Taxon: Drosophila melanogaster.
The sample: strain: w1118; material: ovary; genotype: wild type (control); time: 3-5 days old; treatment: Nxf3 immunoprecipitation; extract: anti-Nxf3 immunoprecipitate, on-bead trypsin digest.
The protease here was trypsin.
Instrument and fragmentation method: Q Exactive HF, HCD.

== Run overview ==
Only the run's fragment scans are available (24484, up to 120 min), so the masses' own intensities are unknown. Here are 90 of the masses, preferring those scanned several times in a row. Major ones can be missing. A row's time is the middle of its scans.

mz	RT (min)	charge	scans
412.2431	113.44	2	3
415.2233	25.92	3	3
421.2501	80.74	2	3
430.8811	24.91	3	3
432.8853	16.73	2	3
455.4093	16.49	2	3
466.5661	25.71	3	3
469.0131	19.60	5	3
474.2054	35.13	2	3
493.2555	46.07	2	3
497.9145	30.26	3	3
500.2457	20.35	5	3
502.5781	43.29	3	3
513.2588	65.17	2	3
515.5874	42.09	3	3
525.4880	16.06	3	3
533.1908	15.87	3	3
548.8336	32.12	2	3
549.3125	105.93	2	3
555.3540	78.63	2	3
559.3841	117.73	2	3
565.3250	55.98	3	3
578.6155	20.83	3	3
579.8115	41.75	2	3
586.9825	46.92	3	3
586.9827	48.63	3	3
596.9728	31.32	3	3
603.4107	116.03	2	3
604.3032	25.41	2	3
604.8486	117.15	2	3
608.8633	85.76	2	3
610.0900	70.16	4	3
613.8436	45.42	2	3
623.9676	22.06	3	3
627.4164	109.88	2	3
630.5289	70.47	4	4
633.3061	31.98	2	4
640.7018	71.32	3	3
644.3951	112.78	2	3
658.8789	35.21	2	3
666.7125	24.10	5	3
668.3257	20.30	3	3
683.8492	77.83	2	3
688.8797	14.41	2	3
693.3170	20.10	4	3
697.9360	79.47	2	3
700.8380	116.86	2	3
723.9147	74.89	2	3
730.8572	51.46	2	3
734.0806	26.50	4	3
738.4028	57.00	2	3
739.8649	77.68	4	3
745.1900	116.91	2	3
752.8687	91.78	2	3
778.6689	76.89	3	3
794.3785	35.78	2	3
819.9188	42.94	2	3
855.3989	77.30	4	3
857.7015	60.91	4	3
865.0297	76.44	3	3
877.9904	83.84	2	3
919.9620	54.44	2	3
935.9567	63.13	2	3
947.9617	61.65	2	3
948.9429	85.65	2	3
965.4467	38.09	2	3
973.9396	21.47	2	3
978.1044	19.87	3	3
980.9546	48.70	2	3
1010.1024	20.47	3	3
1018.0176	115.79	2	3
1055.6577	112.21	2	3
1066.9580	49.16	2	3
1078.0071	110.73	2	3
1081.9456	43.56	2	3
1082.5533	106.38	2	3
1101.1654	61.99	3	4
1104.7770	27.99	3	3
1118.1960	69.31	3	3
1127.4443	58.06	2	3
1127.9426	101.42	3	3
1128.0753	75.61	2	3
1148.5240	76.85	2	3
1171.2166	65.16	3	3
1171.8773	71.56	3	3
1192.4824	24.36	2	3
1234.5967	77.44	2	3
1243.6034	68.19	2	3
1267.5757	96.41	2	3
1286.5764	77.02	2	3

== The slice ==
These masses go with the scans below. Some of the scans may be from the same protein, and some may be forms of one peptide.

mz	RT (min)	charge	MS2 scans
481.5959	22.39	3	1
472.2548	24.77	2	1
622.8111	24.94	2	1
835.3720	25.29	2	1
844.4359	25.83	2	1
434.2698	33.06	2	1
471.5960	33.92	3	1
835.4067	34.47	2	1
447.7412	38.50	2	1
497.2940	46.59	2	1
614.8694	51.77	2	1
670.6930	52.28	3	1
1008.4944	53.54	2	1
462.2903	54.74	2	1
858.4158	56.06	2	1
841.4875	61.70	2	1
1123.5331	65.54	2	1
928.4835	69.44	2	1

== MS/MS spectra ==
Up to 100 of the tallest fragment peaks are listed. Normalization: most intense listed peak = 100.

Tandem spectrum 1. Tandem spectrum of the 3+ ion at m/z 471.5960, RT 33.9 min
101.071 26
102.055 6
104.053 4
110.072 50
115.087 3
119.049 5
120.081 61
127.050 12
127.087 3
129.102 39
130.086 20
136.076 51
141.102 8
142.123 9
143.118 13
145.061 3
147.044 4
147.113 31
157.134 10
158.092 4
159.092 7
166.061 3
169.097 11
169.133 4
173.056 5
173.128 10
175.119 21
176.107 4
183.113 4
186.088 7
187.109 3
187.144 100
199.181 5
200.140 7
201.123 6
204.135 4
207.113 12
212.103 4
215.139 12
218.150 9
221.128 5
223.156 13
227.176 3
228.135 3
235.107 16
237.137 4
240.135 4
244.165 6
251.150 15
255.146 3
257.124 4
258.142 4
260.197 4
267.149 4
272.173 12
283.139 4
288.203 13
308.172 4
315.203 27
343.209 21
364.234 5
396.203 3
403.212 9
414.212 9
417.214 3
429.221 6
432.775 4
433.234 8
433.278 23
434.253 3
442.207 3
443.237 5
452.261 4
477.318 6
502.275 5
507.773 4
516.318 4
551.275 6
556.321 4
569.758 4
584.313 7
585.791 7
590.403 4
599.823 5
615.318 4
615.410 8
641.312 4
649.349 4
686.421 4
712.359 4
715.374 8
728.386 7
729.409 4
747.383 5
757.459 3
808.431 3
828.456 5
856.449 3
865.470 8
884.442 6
Candidate: TIYAVHIYHPAK
Estimated confidence: high, 99%
Ions assigned: 110.07 is immonium H, 129.10 is y1-H2O, 130.09 is y1-NH3, 136.08 is immonium Y, 147.11 is y1, 187.14 is a2, 200.14 is y2-H2O, 201.12 is y2-NH3, 215.14 is b2, 218.15 is y2, 308.17 is int AVH, 315.20 is y3, 414.21 is int HIY, 433.23 is y7++, 434.25 is y4-H2O, 452.26 is y4, 551.28 is int HIYH, 599.82 is y10++, 615.32 is y5, 865.47 is y7

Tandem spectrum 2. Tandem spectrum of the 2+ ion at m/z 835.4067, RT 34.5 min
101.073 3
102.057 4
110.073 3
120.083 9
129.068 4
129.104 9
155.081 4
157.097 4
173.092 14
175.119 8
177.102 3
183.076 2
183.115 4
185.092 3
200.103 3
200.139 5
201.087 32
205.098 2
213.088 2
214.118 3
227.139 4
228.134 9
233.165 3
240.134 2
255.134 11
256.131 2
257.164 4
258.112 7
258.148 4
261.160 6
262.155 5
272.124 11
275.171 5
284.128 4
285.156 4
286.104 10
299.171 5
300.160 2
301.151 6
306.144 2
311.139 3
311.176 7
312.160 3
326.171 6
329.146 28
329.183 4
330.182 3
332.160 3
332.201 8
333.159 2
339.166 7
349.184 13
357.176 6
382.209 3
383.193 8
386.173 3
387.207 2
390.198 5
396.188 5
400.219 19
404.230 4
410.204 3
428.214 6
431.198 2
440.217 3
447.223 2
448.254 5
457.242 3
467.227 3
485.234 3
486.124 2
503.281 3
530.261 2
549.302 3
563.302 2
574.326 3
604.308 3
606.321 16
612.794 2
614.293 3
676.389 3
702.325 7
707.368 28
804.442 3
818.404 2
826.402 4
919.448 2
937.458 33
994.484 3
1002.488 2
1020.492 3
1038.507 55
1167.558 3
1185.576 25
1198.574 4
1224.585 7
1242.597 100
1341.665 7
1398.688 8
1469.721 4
Candidate: AEAGVGFTTETGTVSSR
Estimated confidence: high, 99%
Ions assigned: 120.08 is immonium F, 157.10 is int GV, 173.09 is a2, 175.12 is y1, 177.10 is int GF-CO, 183.08 is b2-H2O, 201.09 is b2, 205.10 is int GF, 214.12 is int GVG, 228.13 is int AGV, 272.12 is b3, 285.16 is int AGVG, 301.15 is a4, 306.14 is int GFT, 311.14 is b4-H2O, 329.15 is b4, 332.16 is y3-NH3, 349.18 is y3, 357.18 is int EAGV, 400.22 is a5, 410.20 is b5-H2O, 428.21 is b5, 448.25 is y4, 457.24 is a6, 467.23 is b6-H2O, 485.23 is b6, 549.30 is y5, 606.32 is y6, 612.79 is y12-H2O++, 614.29 is b7-H2O, 707.37 is y7, 818.40 is y8-H2O, 826.40 is p-H2O++, 919.45 is y9-H2O, 937.46 is y9, 1020.49 is y10-H2O, 1038.51 is y10, 1167.56 is y11-H2O, 1185.58 is y11, 1224.59 is y12-H2O, 1242.60 is y12, 1341.67 is y13, 1398.69 is y14, 1469.72 is y15

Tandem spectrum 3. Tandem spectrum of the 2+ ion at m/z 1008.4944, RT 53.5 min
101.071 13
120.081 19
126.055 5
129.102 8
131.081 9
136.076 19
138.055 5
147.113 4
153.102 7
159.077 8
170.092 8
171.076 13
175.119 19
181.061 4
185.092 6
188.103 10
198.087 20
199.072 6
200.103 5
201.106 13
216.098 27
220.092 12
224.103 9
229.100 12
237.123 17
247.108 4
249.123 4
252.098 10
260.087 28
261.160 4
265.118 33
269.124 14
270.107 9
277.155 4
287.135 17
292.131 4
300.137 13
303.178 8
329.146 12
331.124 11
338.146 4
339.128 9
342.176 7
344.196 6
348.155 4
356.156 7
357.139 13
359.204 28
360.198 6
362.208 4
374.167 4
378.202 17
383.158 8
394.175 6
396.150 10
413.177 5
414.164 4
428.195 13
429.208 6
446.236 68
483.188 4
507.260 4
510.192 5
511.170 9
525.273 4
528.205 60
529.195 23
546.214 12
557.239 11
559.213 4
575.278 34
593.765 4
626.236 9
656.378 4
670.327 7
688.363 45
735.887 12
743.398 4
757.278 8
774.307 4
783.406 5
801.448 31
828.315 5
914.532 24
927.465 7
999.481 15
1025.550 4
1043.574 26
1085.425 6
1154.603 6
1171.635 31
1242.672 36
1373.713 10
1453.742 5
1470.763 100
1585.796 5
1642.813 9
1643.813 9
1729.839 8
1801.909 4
Candidate: QSASGDPMAQELLLESPSR
Estimated confidence: high, 99%
Ions assigned: 101.07 is a1, 131.08 is int SA-CO, 159.08 is int SA, 175.12 is y1, 185.09 is int SP, 188.10 is a2, 198.09 is b2-H2O, 199.07 is b2-NH3, 200.10 is int AQ, 201.11 is int PM-CO, 216.10 is b2, 229.10 is int PM, 260.09 is int SGD, 269.12 is b3-H2O, 270.11 is b3-NH3, 287.14 is b3, 300.14 is int PMA, 329.15 is int AQE, 331.12 is int ASGD, 342.18 is y3-NH3, 356.16 is b4-H2O, 357.14 is b4-NH3, 359.20 is y3, 374.17 is b4, 413.18 is b5-H2O, 414.16 is b5-NH3, 428.20 is int PMAQ, 429.21 is y4-NH3, 446.24 is y4, 528.21 is b6-H2O, 546.21 is b6, 557.24 is int PMAQE, 575.28 is y5, 626.24 is b7-NH3, 670.33 is int PMAQEL, 688.36 is y6, 735.89 is y13++, 757.28 is b8-NH3, 774.31 is b8, 801.45 is y7, 828.32 is b9-NH3, 914.53 is y8, 999.48 is p-H2O++, 1043.57 is y9, 1085.43 is b11-NH3, 1154.60 is y10-NH3, 1171.64 is y10, 1242.67 is y11, 1373.71 is y12, 1453.74 is y13-NH3, 1470.76 is y13, 1585.80 is y14, 1642.81 is y15, 1643.81 is y15 iso1, 1729.84 is y16

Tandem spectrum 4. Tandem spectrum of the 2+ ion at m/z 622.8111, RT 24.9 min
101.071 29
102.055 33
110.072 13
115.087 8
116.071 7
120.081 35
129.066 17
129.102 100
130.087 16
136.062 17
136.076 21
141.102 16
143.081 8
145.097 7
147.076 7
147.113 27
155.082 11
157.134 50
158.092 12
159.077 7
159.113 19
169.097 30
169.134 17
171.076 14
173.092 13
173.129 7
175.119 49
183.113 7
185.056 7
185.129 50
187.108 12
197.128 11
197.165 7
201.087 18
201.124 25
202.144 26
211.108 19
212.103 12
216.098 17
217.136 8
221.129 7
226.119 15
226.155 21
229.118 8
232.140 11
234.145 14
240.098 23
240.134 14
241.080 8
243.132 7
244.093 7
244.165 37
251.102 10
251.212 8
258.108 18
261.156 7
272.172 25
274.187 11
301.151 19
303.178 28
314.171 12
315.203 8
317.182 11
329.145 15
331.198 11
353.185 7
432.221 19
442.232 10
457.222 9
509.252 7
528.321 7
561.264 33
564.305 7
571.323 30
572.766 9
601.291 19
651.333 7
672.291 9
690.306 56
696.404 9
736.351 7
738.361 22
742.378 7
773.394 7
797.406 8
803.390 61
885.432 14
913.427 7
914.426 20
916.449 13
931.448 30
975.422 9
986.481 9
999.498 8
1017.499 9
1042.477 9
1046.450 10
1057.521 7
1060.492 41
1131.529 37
Candidate: IAEQLEEEQR
Estimated confidence: high, 99%
Ions assigned: 101.07 is immonium Q, 102.06 is immonium E, 157.13 is a2, 158.09 is y1-NH3, 175.12 is y1, 185.13 is b2, 303.18 is y2, 314.17 is b3, 329.15 is int AEQ, 432.22 is y3, 442.23 is b4, 457.22 is y7-H2O++, 561.26 is y4, 672.29 is y5-H2O, 690.31 is y5, 803.39 is y6, 914.43 is y7-NH3, 931.45 is y7, 1042.48 is y8-H2O, 1060.49 is y8, 1131.53 is y9

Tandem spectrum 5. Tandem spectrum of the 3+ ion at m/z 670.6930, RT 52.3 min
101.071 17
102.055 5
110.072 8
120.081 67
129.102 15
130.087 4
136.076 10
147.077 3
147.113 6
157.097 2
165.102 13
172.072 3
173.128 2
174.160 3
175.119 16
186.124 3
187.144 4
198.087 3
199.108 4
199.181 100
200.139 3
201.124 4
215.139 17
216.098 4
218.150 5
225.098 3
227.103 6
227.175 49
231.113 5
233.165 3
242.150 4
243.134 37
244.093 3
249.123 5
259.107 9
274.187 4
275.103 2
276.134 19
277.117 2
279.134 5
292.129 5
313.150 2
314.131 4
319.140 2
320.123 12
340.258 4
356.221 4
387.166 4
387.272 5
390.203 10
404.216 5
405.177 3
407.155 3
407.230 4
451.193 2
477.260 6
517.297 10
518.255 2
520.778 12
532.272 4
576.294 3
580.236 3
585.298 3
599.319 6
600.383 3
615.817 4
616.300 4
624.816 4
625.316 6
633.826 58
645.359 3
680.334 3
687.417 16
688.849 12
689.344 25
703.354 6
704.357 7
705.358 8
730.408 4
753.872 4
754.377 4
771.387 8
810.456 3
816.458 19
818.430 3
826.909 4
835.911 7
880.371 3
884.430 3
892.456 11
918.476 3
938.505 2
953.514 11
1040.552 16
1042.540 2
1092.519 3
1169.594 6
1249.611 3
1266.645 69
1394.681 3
Candidate: LILEFQPESHESNVLVR
Estimated confidence: high, 99%
Ions assigned: 101.07 is immonium Q, 102.06 is immonium E, 110.07 is immonium H, 120.08 is immonium F, 175.12 is y1, 199.11 is int PE-CO, 199.18 is a2, 215.14 is int LE-CO, 225.10 is int SH, 227.10 is int PE, 227.18 is b2, 243.13 is int LE, 249.12 is int EF-CO, 259.11 is int EF-H2O, 274.19 is y2, 276.13 is int FQ, 277.12 is int EF, 340.26 is b3, 356.22 is int ILE, 387.17 is int EFQ-H2O, 387.27 is y3, 390.20 is int LEF, 405.18 is int EFQ, 451.19 is int PESH, 477.26 is y8++, 520.78 is y9++, 576.29 is y10-H2O++, 580.24 is int PESHE, 585.30 is y10++, 600.38 is y5, 624.82 is y11-H2O++, 625.32 is y11-NH3++, 633.83 is y11++, 687.42 is y6, 688.85 is y12-H2O++, 689.34 is y12-NH3++, 753.87 is b13-H2O++, 754.38 is b13-H2O++ iso1, 771.39 is y13++, 816.46 is y7, 826.91 is y14-H2O++, 835.91 is y14++, 892.46 is y15++, 918.48 is b16++, 953.51 is y8, 1040.55 is y9, 1169.59 is y10, 1249.61 is y11-NH3, 1266.65 is y11

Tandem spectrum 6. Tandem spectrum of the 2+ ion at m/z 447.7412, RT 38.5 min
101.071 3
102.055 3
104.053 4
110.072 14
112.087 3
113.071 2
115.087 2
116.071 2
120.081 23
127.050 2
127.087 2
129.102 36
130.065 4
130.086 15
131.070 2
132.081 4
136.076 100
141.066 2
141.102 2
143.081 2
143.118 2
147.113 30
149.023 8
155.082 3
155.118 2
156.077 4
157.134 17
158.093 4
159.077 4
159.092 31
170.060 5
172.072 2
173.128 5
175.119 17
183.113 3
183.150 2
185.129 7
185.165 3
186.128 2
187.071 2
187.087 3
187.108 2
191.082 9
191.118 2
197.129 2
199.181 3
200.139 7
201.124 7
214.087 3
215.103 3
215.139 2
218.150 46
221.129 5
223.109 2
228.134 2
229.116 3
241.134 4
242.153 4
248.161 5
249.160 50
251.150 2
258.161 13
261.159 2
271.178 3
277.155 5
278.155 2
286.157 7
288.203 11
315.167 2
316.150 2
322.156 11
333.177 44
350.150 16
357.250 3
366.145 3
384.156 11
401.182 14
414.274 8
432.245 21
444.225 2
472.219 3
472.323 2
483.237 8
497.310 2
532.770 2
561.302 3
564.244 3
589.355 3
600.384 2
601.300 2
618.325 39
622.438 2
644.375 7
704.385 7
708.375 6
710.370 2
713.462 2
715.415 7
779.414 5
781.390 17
Candidate: IYWVDAK
Estimated confidence: high, 99%
Ions assigned: 129.10 is y1-H2O, 130.09 is y1-NH3, 136.08 is immonium Y, 147.11 is y1, 159.08 is int DA-CO, 159.09 is immonium W, 187.07 is int DA, 187.11 is int VD-CO, 200.14 is y2-H2O, 201.12 is y2-NH3, 215.10 is int VD, 218.15 is y2, 249.16 is a2, 258.16 is int WV-CO, 277.16 is b2, 286.16 is int WV, 315.17 is y3-H2O, 316.15 is y3-NH3, 322.16 is int YW-CO, 333.18 is y3, 350.15 is int YW, 401.18 is int WVD, 432.25 is y4, 472.22 is int WVDA, 564.24 is int YWVD, 601.30 is y5-NH3, 618.33 is y5, 781.39 is y6

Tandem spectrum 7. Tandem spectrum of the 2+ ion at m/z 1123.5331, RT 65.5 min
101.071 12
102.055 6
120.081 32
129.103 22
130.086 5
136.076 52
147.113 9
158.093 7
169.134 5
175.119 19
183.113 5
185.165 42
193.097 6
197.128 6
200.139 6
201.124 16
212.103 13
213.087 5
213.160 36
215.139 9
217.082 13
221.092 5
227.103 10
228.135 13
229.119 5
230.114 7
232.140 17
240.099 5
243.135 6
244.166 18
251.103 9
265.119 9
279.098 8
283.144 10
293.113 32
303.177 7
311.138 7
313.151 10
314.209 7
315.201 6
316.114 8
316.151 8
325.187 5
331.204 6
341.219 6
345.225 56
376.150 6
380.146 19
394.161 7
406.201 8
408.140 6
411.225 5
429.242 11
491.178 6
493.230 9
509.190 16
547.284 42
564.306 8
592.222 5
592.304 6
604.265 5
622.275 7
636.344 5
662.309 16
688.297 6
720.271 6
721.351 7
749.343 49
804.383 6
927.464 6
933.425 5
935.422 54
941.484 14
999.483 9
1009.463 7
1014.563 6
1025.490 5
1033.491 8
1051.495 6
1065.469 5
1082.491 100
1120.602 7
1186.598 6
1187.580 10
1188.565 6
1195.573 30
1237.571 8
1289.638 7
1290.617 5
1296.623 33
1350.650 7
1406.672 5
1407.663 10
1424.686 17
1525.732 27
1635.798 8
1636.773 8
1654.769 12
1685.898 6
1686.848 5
Candidate: LVTDYETQTIFWSDSDLGR
Estimated confidence: high, 99%
Ions assigned: 101.07 is immonium Q, 102.06 is immonium E, 120.08 is immonium F, 136.08 is immonium Y, 158.09 is y1-NH3, 175.12 is y1, 183.11 is int VT-H2O, 185.17 is a2, 197.13 is int TI-H2O, 201.12 is int VT, 212.10 is int TQ-H2O, 213.16 is b2, 215.14 is int TI, 217.08 is int TD, 229.12 is int DL, 230.11 is int TQ, 232.14 is y2, 251.10 is int DY-CO, 265.12 is int YE-CO, 279.10 is int DY, 293.11 is int YE, 314.21 is b3, 316.15 is int VTD, 345.23 is y3, 376.15 is int YET-H2O, 380.15 is int TDY, 394.16 is int YET, 408.14 is int DYE, 411.23 is b4-H2O, 509.19 is int TDYE, 547.28 is y5, 564.31 is a5, 592.30 is b5, 662.31 is y6, 749.34 is y7, 804.38 is b7-H2O, 933.43 is b8-NH3, 935.42 is y8, 1033.49 is b9-H2O, 1051.50 is b9, 1065.47 is y9-NH3, 1082.49 is y9, 1195.57 is y10, 1296.62 is y11, 1406.67 is y12-H2O, 1407.66 is y12-NH3, 1424.69 is y12, 1525.73 is y13, 1636.77 is y14-H2O, 1654.77 is y14

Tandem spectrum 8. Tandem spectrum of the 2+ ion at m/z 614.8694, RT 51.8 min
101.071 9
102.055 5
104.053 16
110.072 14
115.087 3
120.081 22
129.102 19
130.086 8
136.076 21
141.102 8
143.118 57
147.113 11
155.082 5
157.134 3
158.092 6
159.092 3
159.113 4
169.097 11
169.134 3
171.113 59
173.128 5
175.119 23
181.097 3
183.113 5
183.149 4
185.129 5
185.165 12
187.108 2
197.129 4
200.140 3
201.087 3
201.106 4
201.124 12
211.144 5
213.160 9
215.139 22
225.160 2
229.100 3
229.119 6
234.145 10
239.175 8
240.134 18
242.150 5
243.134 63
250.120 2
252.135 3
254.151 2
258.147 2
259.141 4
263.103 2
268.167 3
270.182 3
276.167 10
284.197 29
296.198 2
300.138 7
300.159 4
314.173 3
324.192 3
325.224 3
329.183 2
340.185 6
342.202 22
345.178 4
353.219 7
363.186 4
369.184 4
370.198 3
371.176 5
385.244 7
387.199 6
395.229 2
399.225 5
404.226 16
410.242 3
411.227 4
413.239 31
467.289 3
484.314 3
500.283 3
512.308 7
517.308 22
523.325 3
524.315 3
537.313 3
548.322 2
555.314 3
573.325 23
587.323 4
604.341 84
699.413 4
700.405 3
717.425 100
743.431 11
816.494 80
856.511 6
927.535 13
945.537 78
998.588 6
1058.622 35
Candidate: AVIEVLSLQTR
Estimated confidence: high, 99%
Ions assigned: 101.07 is immonium Q, 102.06 is immonium E, 143.12 is a2, 158.09 is y1-NH3, 171.11 is b2, 173.13 is int LS-CO, 175.12 is y1, 183.11 is int LS-H2O, 185.17 is int VI-CO, 201.12 is int LS, 213.16 is int VI, 215.14 is int IE-CO, 229.12 is int EV, 242.15 is int LQ, 243.13 is int IE, 259.14 is y2-NH3, 276.17 is y2, 284.20 is b3, 324.19 is int VIE-H2O, 329.18 is int SLQ, 342.20 is int VIE, 385.24 is a4, 387.20 is y3-NH3, 395.23 is b4-H2O, 404.23 is y3, 413.24 is b4, 484.31 is a5, 500.28 is y4-NH3, 512.31 is b5, 517.31 is y4, 604.34 is y5, 699.41 is y6-H2O, 700.41 is y6-NH3, 717.43 is y6, 816.49 is y7, 927.54 is y8-H2O, 945.54 is y8, 1058.62 is y9

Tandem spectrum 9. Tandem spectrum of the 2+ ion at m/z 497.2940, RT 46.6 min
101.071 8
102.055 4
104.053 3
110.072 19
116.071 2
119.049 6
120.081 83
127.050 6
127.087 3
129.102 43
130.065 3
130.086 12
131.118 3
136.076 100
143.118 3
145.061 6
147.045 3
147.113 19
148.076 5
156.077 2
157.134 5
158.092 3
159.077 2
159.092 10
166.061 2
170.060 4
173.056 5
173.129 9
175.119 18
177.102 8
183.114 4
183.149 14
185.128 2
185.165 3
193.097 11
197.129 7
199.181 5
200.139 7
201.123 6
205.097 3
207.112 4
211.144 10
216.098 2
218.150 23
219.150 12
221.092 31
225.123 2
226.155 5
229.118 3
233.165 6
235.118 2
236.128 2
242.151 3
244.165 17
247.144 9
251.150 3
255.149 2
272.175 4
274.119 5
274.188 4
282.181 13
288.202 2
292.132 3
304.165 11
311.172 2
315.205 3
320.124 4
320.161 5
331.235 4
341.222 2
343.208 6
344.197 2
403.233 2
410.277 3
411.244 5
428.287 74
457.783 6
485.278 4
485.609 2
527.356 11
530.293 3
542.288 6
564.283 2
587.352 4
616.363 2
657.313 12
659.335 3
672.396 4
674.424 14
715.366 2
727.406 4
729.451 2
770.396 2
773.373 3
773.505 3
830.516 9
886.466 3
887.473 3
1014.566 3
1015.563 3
Candidate: YGVFVPIAK
Estimated confidence: high, 99%
Ions assigned: 120.08 is immonium F, 129.10 is y1-H2O, 130.09 is y1-NH3, 136.08 is immonium Y, 147.11 is y1, 157.13 is int IA-CO, 183.15 is int PI-CO, 185.13 is int IA, 193.10 is a2, 197.13 is int VP, 200.14 is y2-H2O, 201.12 is y2-NH3, 211.14 is int PI, 218.15 is y2, 219.15 is int VF-CO, 221.09 is b2, 247.14 is int VF, 282.18 is int PIA, 304.17 is int GVF, 320.16 is b3, 331.24 is y3, 344.20 is int FVP, 403.23 is int GVFV, 410.28 is y4-H2O, 428.29 is y4, 527.36 is y5, 674.42 is y6, 830.52 is y8

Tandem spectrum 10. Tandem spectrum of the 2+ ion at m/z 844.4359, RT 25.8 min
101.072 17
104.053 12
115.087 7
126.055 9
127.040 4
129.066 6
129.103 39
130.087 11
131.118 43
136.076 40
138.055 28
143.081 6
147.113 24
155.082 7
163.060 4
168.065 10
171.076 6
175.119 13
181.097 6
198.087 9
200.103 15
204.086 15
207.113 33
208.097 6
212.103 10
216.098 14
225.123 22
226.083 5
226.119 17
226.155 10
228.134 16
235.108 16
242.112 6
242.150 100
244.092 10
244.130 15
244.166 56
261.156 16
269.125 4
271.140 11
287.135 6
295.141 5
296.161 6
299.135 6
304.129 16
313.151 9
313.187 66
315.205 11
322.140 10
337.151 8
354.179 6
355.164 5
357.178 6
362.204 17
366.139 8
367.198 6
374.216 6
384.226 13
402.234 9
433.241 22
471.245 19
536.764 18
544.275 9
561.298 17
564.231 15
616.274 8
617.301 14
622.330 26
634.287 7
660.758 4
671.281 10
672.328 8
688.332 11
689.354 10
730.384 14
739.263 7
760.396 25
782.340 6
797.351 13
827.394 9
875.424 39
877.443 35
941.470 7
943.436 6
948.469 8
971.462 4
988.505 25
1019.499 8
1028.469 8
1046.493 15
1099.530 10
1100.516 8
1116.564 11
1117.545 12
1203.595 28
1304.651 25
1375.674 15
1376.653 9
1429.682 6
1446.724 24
Candidate: LQAATSQLDAQQATNK
Estimated confidence: high, 99%
Ions assigned: 101.07 is immonium Q, 129.10 is y1-H2O, 130.09 is y1-NH3, 147.11 is y1, 225.12 is b2-NH3, 242.15 is b2, 244.13 is y2-NH3, 261.16 is y2, 269.13 is int ATN-H2O, 271.14 is int QAA, 287.14 is int ATN, 296.16 is b3-NH3, 313.19 is b3, 357.18 is int QLD, 362.20 is y3, 367.20 is b4-NH3, 384.23 is b4, 433.24 is y4, 544.28 is y5-NH3, 561.30 is y5, 672.33 is y6-NH3, 689.35 is y6, 760.40 is y7, 875.42 is y8, 988.51 is y9, 1099.53 is y10-NH3, 1116.56 is y10, 1203.60 is y11, 1304.65 is y12, 1375.67 is y13, 1429.68 is y14-NH3, 1446.72 is y14

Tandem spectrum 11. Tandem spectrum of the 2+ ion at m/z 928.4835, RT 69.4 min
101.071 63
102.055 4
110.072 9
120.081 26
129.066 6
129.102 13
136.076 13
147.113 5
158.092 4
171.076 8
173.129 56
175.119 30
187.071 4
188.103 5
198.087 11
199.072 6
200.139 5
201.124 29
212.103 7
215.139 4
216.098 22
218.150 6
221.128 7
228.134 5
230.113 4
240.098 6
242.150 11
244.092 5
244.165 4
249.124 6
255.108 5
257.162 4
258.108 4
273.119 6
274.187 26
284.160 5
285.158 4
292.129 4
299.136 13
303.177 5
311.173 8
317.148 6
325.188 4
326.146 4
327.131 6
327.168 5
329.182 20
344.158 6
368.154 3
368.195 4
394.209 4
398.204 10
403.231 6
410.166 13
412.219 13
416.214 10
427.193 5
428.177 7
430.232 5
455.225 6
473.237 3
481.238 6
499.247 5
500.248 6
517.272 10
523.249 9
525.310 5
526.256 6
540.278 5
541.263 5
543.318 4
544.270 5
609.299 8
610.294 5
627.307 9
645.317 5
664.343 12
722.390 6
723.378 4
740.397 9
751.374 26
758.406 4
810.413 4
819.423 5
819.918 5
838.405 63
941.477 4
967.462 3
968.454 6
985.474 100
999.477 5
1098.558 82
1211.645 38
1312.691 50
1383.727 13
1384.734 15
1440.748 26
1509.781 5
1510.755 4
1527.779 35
Candidate: SLQSGATLLFSSFNEVR
Estimated confidence: high, 99%
Ions assigned: 101.07 is immonium Q, 102.06 is immonium E, 120.08 is immonium F, 129.07 is int GA, 158.09 is y1-NH3, 173.13 is a2, 175.12 is y1, 188.10 is int QS-CO, 198.09 is int QS-H2O, 201.12 is b2, 212.10 is int GAT-H2O, 215.14 is int TL, 216.10 is int QS, 230.11 is int GAT, 242.15 is int LQ, 244.09 is int NE, 255.11 is int QSG-H2O, 257.16 is y2-NH3, 273.12 is int QSG, 274.19 is y2, 311.17 is b3-H2O, 317.15 is int SGAT, 329.18 is b3, 344.16 is int QSGA, 398.20 is b4-H2O, 403.23 is y3, 416.21 is b4, 455.23 is b5-H2O, 473.24 is b5, 500.25 is y4-NH3, 517.27 is y4, 544.27 is b6, 627.31 is b7-H2O, 645.32 is b7, 664.34 is y5, 740.40 is b8-H2O, 751.37 is y6, 758.41 is b8, 819.42 is y15-H2O++, 819.92 is y15-NH3++, 838.41 is y7, 967.46 is y8-H2O, 968.45 is y8-NH3, 985.47 is y8, 1098.56 is y9, 1211.65 is y10, 1312.69 is y11, 1383.73 is y12, 1384.73 is y12 iso1, 1440.75 is y13, 1509.78 is y14-H2O, 1510.76 is y14-NH3, 1527.78 is y14

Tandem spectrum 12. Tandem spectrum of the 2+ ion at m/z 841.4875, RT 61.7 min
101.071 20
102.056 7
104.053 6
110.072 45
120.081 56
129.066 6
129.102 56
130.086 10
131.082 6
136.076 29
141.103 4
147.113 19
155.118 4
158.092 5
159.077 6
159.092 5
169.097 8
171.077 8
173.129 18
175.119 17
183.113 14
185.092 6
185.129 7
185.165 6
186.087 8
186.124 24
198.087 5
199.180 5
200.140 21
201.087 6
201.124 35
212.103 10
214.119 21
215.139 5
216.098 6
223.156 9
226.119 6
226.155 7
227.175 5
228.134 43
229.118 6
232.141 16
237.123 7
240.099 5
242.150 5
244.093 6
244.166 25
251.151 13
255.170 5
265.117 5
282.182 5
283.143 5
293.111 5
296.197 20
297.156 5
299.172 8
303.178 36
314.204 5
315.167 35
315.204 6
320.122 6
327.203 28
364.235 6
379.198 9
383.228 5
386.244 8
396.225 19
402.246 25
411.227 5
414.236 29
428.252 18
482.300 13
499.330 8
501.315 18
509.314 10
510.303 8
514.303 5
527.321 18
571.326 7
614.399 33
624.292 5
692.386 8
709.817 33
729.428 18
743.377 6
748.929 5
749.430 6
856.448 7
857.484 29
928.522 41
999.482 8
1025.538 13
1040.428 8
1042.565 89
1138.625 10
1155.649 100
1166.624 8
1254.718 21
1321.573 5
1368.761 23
Candidate: ISINVLNAQDIVVAGR
Estimated confidence: high, 99%
Ions assigned: 101.07 is immonium Q, 129.07 is int AG, 158.09 is y1-NH3, 173.13 is a2, 175.12 is y1, 183.11 is b2-H2O, 186.09 is int NA, 186.12 is int NV-CO, 200.14 is int IN-CO, 201.12 is b2, 214.12 is int NV, 216.10 is int QD-CO, 228.13 is int IN, 229.12 is int DI, 232.14 is y2, 244.09 is int QD, 296.20 is b3-H2O, 297.16 is int SIN-H2O, 299.17 is int LNA, 303.18 is y3, 314.20 is b3, 315.17 is int SIN, 327.20 is int INV, 402.25 is y4, 411.23 is b4-NH3, 414.24 is int SINV, 428.25 is b4, 501.32 is y5, 509.31 is b5-H2O, 527.32 is b5, 614.40 is y6, 729.43 is y7, 857.48 is y8, 928.52 is y9, 1025.54 is y10-NH3, 1042.57 is y10, 1138.63 is y11-NH3, 1155.65 is y11, 1254.72 is y12, 1368.76 is y13

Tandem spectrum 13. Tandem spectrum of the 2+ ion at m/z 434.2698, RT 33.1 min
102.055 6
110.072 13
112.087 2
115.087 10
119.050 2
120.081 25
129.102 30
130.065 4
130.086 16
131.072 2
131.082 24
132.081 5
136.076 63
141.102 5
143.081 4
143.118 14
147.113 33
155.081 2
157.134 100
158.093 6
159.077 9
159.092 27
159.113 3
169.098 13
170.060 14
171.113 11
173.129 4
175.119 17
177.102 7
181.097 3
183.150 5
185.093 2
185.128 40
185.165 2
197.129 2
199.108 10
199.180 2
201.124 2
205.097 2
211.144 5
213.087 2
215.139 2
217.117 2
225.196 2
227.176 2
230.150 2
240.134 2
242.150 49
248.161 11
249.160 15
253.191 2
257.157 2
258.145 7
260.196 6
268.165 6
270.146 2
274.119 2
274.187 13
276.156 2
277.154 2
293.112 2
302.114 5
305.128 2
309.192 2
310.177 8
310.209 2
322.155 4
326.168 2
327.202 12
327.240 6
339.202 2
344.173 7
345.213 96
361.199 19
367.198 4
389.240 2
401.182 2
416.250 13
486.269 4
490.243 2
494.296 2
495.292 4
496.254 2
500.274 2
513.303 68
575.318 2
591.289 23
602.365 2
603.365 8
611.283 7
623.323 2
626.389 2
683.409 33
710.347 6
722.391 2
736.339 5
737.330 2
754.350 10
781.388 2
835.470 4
Candidate: ALGLPAPTK
Estimated confidence: high, 99%
Ions assigned: 129.10 is y1-H2O, 130.09 is y1-NH3, 141.10 is int PA-CO, 143.12 is int LG-CO, 147.11 is y1, 157.13 is a2, 169.10 is int PA, 171.11 is int LG, 181.10 is int PT-H2O, 183.15 is int LP-CO, 185.13 is b2, 199.11 is int PT, 211.14 is int LP, 230.15 is y2-H2O, 242.15 is b3, 248.16 is y2, 257.16 is y5++, 268.17 is int GLP, 270.15 is int APT, 327.20 is y3-H2O, 339.20 is int GLPA, 345.21 is y3, 367.20 is int PAPT, 416.25 is y4, 495.29 is y5-H2O, 513.30 is y5, 602.37 is b7-H2O, 626.39 is y6, 683.41 is y7
Probable second peptide in the scan: SAVDWYK (2+, m/z 434.71): 159.08 is b2, 258.15 is b3, 310.18 is y2, 496.25 is y3, 611.28 is y4, 710.35 is y5, 781.39 is y6

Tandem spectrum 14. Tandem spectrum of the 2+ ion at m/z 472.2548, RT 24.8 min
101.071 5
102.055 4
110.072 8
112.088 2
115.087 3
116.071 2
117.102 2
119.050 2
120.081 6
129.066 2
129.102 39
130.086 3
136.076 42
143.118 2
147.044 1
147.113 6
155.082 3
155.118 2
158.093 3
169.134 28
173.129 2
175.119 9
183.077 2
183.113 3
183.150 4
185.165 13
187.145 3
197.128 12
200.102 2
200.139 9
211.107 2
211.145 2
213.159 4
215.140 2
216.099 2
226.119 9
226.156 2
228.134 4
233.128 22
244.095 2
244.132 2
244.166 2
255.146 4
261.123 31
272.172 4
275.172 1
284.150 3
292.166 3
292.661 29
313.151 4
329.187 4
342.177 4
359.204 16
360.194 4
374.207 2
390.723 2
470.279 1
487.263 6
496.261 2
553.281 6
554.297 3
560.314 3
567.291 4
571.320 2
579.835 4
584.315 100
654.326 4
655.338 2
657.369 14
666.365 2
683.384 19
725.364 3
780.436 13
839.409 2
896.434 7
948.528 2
Candidate: YPVPQSPR
Estimated confidence: high, 99%
Ions assigned: 101.07 is immonium Q, 112.09 is immonium R-NH3, 136.08 is immonium Y, 158.09 is y1-NH3, 169.13 is int PV-CO, 175.12 is y1, 197.13 is int PV, 216.10 is int QS, 226.12 is int PQ, 233.13 is a2, 244.13 is y4++, 255.15 is y2-NH3, 261.12 is b2, 272.17 is y2, 284.15 is y5-NH3++, 292.66 is y5++, 313.15 is int PQS, 359.20 is y3, 360.19 is b3, 390.72 is y7++, 487.26 is y4, 567.29 is b5-H2O, 584.32 is y5, 654.33 is b6-H2O, 683.38 is y6, 780.44 is y7

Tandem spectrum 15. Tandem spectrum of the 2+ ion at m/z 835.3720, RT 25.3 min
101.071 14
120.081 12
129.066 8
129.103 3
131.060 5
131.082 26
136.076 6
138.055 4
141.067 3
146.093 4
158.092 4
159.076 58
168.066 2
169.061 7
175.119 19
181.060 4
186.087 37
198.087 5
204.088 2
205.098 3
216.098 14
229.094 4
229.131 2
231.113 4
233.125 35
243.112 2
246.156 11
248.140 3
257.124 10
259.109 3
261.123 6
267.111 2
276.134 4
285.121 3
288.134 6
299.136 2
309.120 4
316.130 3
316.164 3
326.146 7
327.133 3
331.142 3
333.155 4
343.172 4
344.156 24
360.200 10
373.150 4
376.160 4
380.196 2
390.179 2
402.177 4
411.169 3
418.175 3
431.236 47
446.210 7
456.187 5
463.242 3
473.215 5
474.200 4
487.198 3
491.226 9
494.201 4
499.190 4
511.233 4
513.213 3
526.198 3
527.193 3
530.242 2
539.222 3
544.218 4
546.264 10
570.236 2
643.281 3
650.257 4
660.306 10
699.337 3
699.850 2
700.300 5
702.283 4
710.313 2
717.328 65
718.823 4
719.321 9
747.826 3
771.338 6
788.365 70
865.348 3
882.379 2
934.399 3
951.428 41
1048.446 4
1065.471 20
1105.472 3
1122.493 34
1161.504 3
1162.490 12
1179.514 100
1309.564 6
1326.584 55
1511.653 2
Candidate: SAGQFGGNYAGNDANAR
Estimated confidence: high, 99%
Ions assigned: 101.07 is immonium Q, 120.08 is immonium F, 129.07 is int AG, 131.08 is a2, 136.08 is immonium Y, 141.07 is b2-H2O, 158.09 is y1-NH3, 159.08 is b2, 175.12 is y1, 186.09 is int GQ, 198.09 is b3-H2O, 205.10 is int FG, 216.10 is b3, 229.09 is int GGN, 229.13 is y2-NH3, 246.16 is y2, 248.14 is int QF-CO, 257.12 is int AGQ, 276.13 is int QF, 316.16 is a4, 326.15 is b4-H2O, 327.13 is b4-NH3, 333.16 is int GQF, 343.17 is y3-NH3, 344.16 is b4, 360.20 is y3, 376.16 is int FGGN, 390.18 is int GQFG, 431.24 is y4, 473.22 is b5-H2O, 474.20 is b5-NH3, 491.23 is b5, 546.26 is y5, 643.28 is y6-NH3, 660.31 is y6, 700.30 is y7-NH3, 702.28 is b8-NH3, 717.33 is y7, 718.82 is y14-H2O++, 747.83 is y15-NH3++, 771.34 is y8-NH3, 788.37 is y8, 865.35 is b9-NH3, 882.38 is b9, 934.40 is y9-NH3, 951.43 is y9, 1048.45 is y10-NH3, 1065.47 is y10, 1105.47 is y11-NH3, 1122.49 is y11, 1161.50 is y12-H2O, 1162.49 is y12-NH3, 1179.51 is y12, 1309.56 is y13-NH3, 1326.58 is y13, 1511.65 is y15

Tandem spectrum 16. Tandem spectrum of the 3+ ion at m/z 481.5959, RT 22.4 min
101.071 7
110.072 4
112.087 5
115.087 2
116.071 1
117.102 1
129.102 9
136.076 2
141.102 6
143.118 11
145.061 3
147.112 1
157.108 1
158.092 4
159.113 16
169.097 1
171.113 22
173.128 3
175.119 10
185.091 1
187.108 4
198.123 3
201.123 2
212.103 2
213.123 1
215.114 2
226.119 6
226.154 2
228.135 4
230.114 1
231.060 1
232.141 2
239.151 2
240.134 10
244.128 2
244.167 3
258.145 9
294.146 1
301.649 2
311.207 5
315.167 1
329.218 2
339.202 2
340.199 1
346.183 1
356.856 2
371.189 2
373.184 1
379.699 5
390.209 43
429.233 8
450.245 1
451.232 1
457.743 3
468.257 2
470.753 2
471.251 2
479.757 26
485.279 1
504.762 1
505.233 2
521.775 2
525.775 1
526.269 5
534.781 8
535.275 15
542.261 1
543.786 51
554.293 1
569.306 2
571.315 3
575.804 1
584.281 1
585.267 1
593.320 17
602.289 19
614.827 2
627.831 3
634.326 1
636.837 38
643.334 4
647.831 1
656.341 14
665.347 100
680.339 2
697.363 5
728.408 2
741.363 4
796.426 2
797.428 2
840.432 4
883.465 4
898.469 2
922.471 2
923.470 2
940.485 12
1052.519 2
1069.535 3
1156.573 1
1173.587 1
Candidate: LGSVQTVRPDGTGR
Estimated confidence: high, 99%
Ions assigned: 101.07 is immonium Q, 112.09 is immonium R-NH3, 143.12 is a2, 145.06 is int GS, 157.11 is y1-H2O, 158.09 is y1-NH3, 159.11 is int SV-CO, 169.10 is int SV-H2O, 171.11 is b2, 173.13 is int TV-CO, 175.12 is y1, 187.11 is int SV, 201.12 is int TV, 212.10 is int QT-H2O, 215.11 is y2-NH3, 226.12 is int GSV-H2O, 228.14 is int VQ, 230.11 is int QT, 232.14 is y2, 240.13 is b3-H2O, 244.13 is int GSV, 258.15 is b3, 301.65 is y6++, 315.17 is int SVQ, 339.20 is b4-H2O, 371.19 is y7-NH3++, 373.18 is y4-NH3, 379.70 is y7++, 390.21 is y4, 429.23 is y8++, 468.26 is int VRPD, 470.75 is y9-H2O++, 479.76 is y9++, 485.28 is int QTVR, 505.23 is y5, 534.78 is y10-H2O++, 535.28 is y10-NH3++, 543.79 is y10++, 584.28 is y6-H2O, 585.27 is y6-NH3, 593.32 is y11++, 602.29 is y6, 627.83 is y12-H2O++, 636.84 is y12++, 656.34 is y13-H2O++, 665.35 is y13++, 741.36 is y7-NH3, 840.43 is y8-NH3, 1069.54 is y10-NH3

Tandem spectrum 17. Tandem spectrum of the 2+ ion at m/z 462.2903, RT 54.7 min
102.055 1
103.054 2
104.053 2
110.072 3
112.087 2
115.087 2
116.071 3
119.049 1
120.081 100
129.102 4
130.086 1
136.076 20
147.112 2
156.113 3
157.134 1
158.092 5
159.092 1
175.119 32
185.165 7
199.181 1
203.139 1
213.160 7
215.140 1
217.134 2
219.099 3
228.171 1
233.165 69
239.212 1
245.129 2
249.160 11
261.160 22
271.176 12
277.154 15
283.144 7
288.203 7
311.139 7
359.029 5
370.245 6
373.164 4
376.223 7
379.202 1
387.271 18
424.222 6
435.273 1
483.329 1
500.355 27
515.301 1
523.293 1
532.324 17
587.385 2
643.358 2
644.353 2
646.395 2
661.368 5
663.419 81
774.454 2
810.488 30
Candidate: IFYIVIR
Estimated confidence: high, 99%
Ions assigned: 112.09 is immonium R-NH3, 120.08 is immonium F, 136.08 is immonium Y, 158.09 is y1-NH3, 175.12 is y1, 185.17 is int IV-CO, 213.16 is int IV, 233.17 is a2, 249.16 is int YI-CO, 261.16 is b2, 271.18 is y2-NH3, 277.15 is int YI, 283.14 is int FY-CO, 288.20 is y2, 311.14 is int FY, 370.25 is y3-NH3, 376.22 is int YIV, 387.27 is y3, 424.22 is b3, 483.33 is y4-NH3, 500.36 is y4, 523.29 is int FYIV, 646.40 is y5-NH3, 663.42 is y5, 810.49 is y6
Probable second peptide in the scan: FLEPFLR (2+, m/z 461.26): 435.27 is y3, 532.32 is y4, 661.37 is y5, 774.45 is y6

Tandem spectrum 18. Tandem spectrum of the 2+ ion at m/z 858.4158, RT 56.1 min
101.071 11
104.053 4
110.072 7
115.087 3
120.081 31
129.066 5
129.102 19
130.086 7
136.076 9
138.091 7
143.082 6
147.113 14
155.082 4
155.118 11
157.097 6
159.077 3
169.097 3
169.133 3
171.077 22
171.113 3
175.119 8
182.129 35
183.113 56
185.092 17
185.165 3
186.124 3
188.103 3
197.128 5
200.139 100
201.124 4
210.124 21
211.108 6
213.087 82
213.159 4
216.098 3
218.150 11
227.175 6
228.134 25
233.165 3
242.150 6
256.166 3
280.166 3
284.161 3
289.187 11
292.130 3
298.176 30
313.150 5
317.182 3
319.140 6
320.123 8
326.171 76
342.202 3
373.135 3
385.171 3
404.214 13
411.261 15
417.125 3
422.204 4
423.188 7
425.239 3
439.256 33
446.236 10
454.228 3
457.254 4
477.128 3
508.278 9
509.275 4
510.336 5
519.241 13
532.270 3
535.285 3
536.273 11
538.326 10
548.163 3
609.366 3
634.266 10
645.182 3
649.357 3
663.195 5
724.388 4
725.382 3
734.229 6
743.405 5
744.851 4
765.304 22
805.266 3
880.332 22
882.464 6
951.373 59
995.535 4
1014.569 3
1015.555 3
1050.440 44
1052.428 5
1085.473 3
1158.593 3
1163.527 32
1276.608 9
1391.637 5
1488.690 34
Candidate: QVPDILVADMDDDAAK
Estimated confidence: high, 99%
Ions assigned: 101.07 is a1, 104.05 is immonium M, 115.09 is int AA-CO, 129.10 is y1-H2O, 130.09 is y1-NH3, 143.08 is int AA, 147.11 is y1, 169.13 is int VP-CO, 171.11 is int VA, 185.09 is int PD-CO, 185.17 is int LV-CO, 197.13 is int VP, 200.14 is a2, 201.12 is y2-NH3, 210.12 is b2-H2O, 211.11 is b2-NH3, 213.09 is int PD, 213.16 is int LV, 218.15 is y2, 227.18 is int IL, 228.13 is b2, 289.19 is y3, 326.17 is int PDI, 342.20 is int DIL, 373.14 is int DDAA, 404.21 is y4, 417.13 is int DDDA, 422.20 is b4-H2O, 423.19 is b4-NH3, 425.24 is int VPDI, 439.26 is int PDIL, 477.13 is int DMDD, 519.24 is y5, 535.29 is b5-H2O, 536.27 is b5-NH3, 538.33 is int PDILV, 634.27 is y6, 649.36 is b6-NH3, 744.85 is y14++, 765.30 is y7, 880.33 is y8, 951.37 is y9, 1050.44 is y10, 1163.53 is y11, 1276.61 is y12, 1391.64 is y13, 1488.69 is y14

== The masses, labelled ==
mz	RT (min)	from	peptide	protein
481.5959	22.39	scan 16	LGSVQTVRPDGTGR	yl
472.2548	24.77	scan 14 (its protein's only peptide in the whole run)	YPVPQSPR	Kazal-like domain-containing protein (Q9VYH8) (rests on one peptide)
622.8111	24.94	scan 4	IAEQLEEEQR	CLIP-190
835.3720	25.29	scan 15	SAGQFGGNYAGNDANAR	yl
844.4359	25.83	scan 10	LQAATSQLDAQQATNK	CLIP-190
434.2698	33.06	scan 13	ALGLPAPTK	yl
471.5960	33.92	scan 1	TIYAVHIYHPAK	yl
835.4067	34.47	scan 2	AEAGVGFTTETGTVSSR	yl
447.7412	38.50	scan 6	IYWVDAK	yl
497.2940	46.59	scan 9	YGVFVPIAK	CLIP-190
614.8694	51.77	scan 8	AVIEVLSLQTR	yl
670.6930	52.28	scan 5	LILEFQPESHESNVLVR	yl
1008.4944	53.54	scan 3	QSASGDPMAQELLLESPSR	yl
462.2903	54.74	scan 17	IFYIVIR	yl
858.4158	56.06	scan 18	QVPDILVADMDDDAAK	yl
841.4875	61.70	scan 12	ISINVLNAQDIVVAGR	yl
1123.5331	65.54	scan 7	LVTDYETQTIFWSDSDLGR	yl
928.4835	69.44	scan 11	SLQSGATLLFSSFNEVR	yl

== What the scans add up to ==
- Scans 1, 2, 3, 5, 6, 7, 8, 11, 12, 13, 15, 16, 17 and 18: 14 peptides of Vitellogenin receptor Yl (yl, P98163). These scans cover residues 575-595, 645-656, 761-777, 803-813, 877-895, 1458-1474, 1529-1537, 1590-1596, 1712-1727, 1856-1872, 1906-1924 and 1949-1981 of its 1984 residues.
- Scans 4, 9 and 10: 3 peptides of Restin homolog (CLIP-190, Q9VJE5). These scans cover residues 297-305, 508-517 and 1331-1346 of its 1690 residues.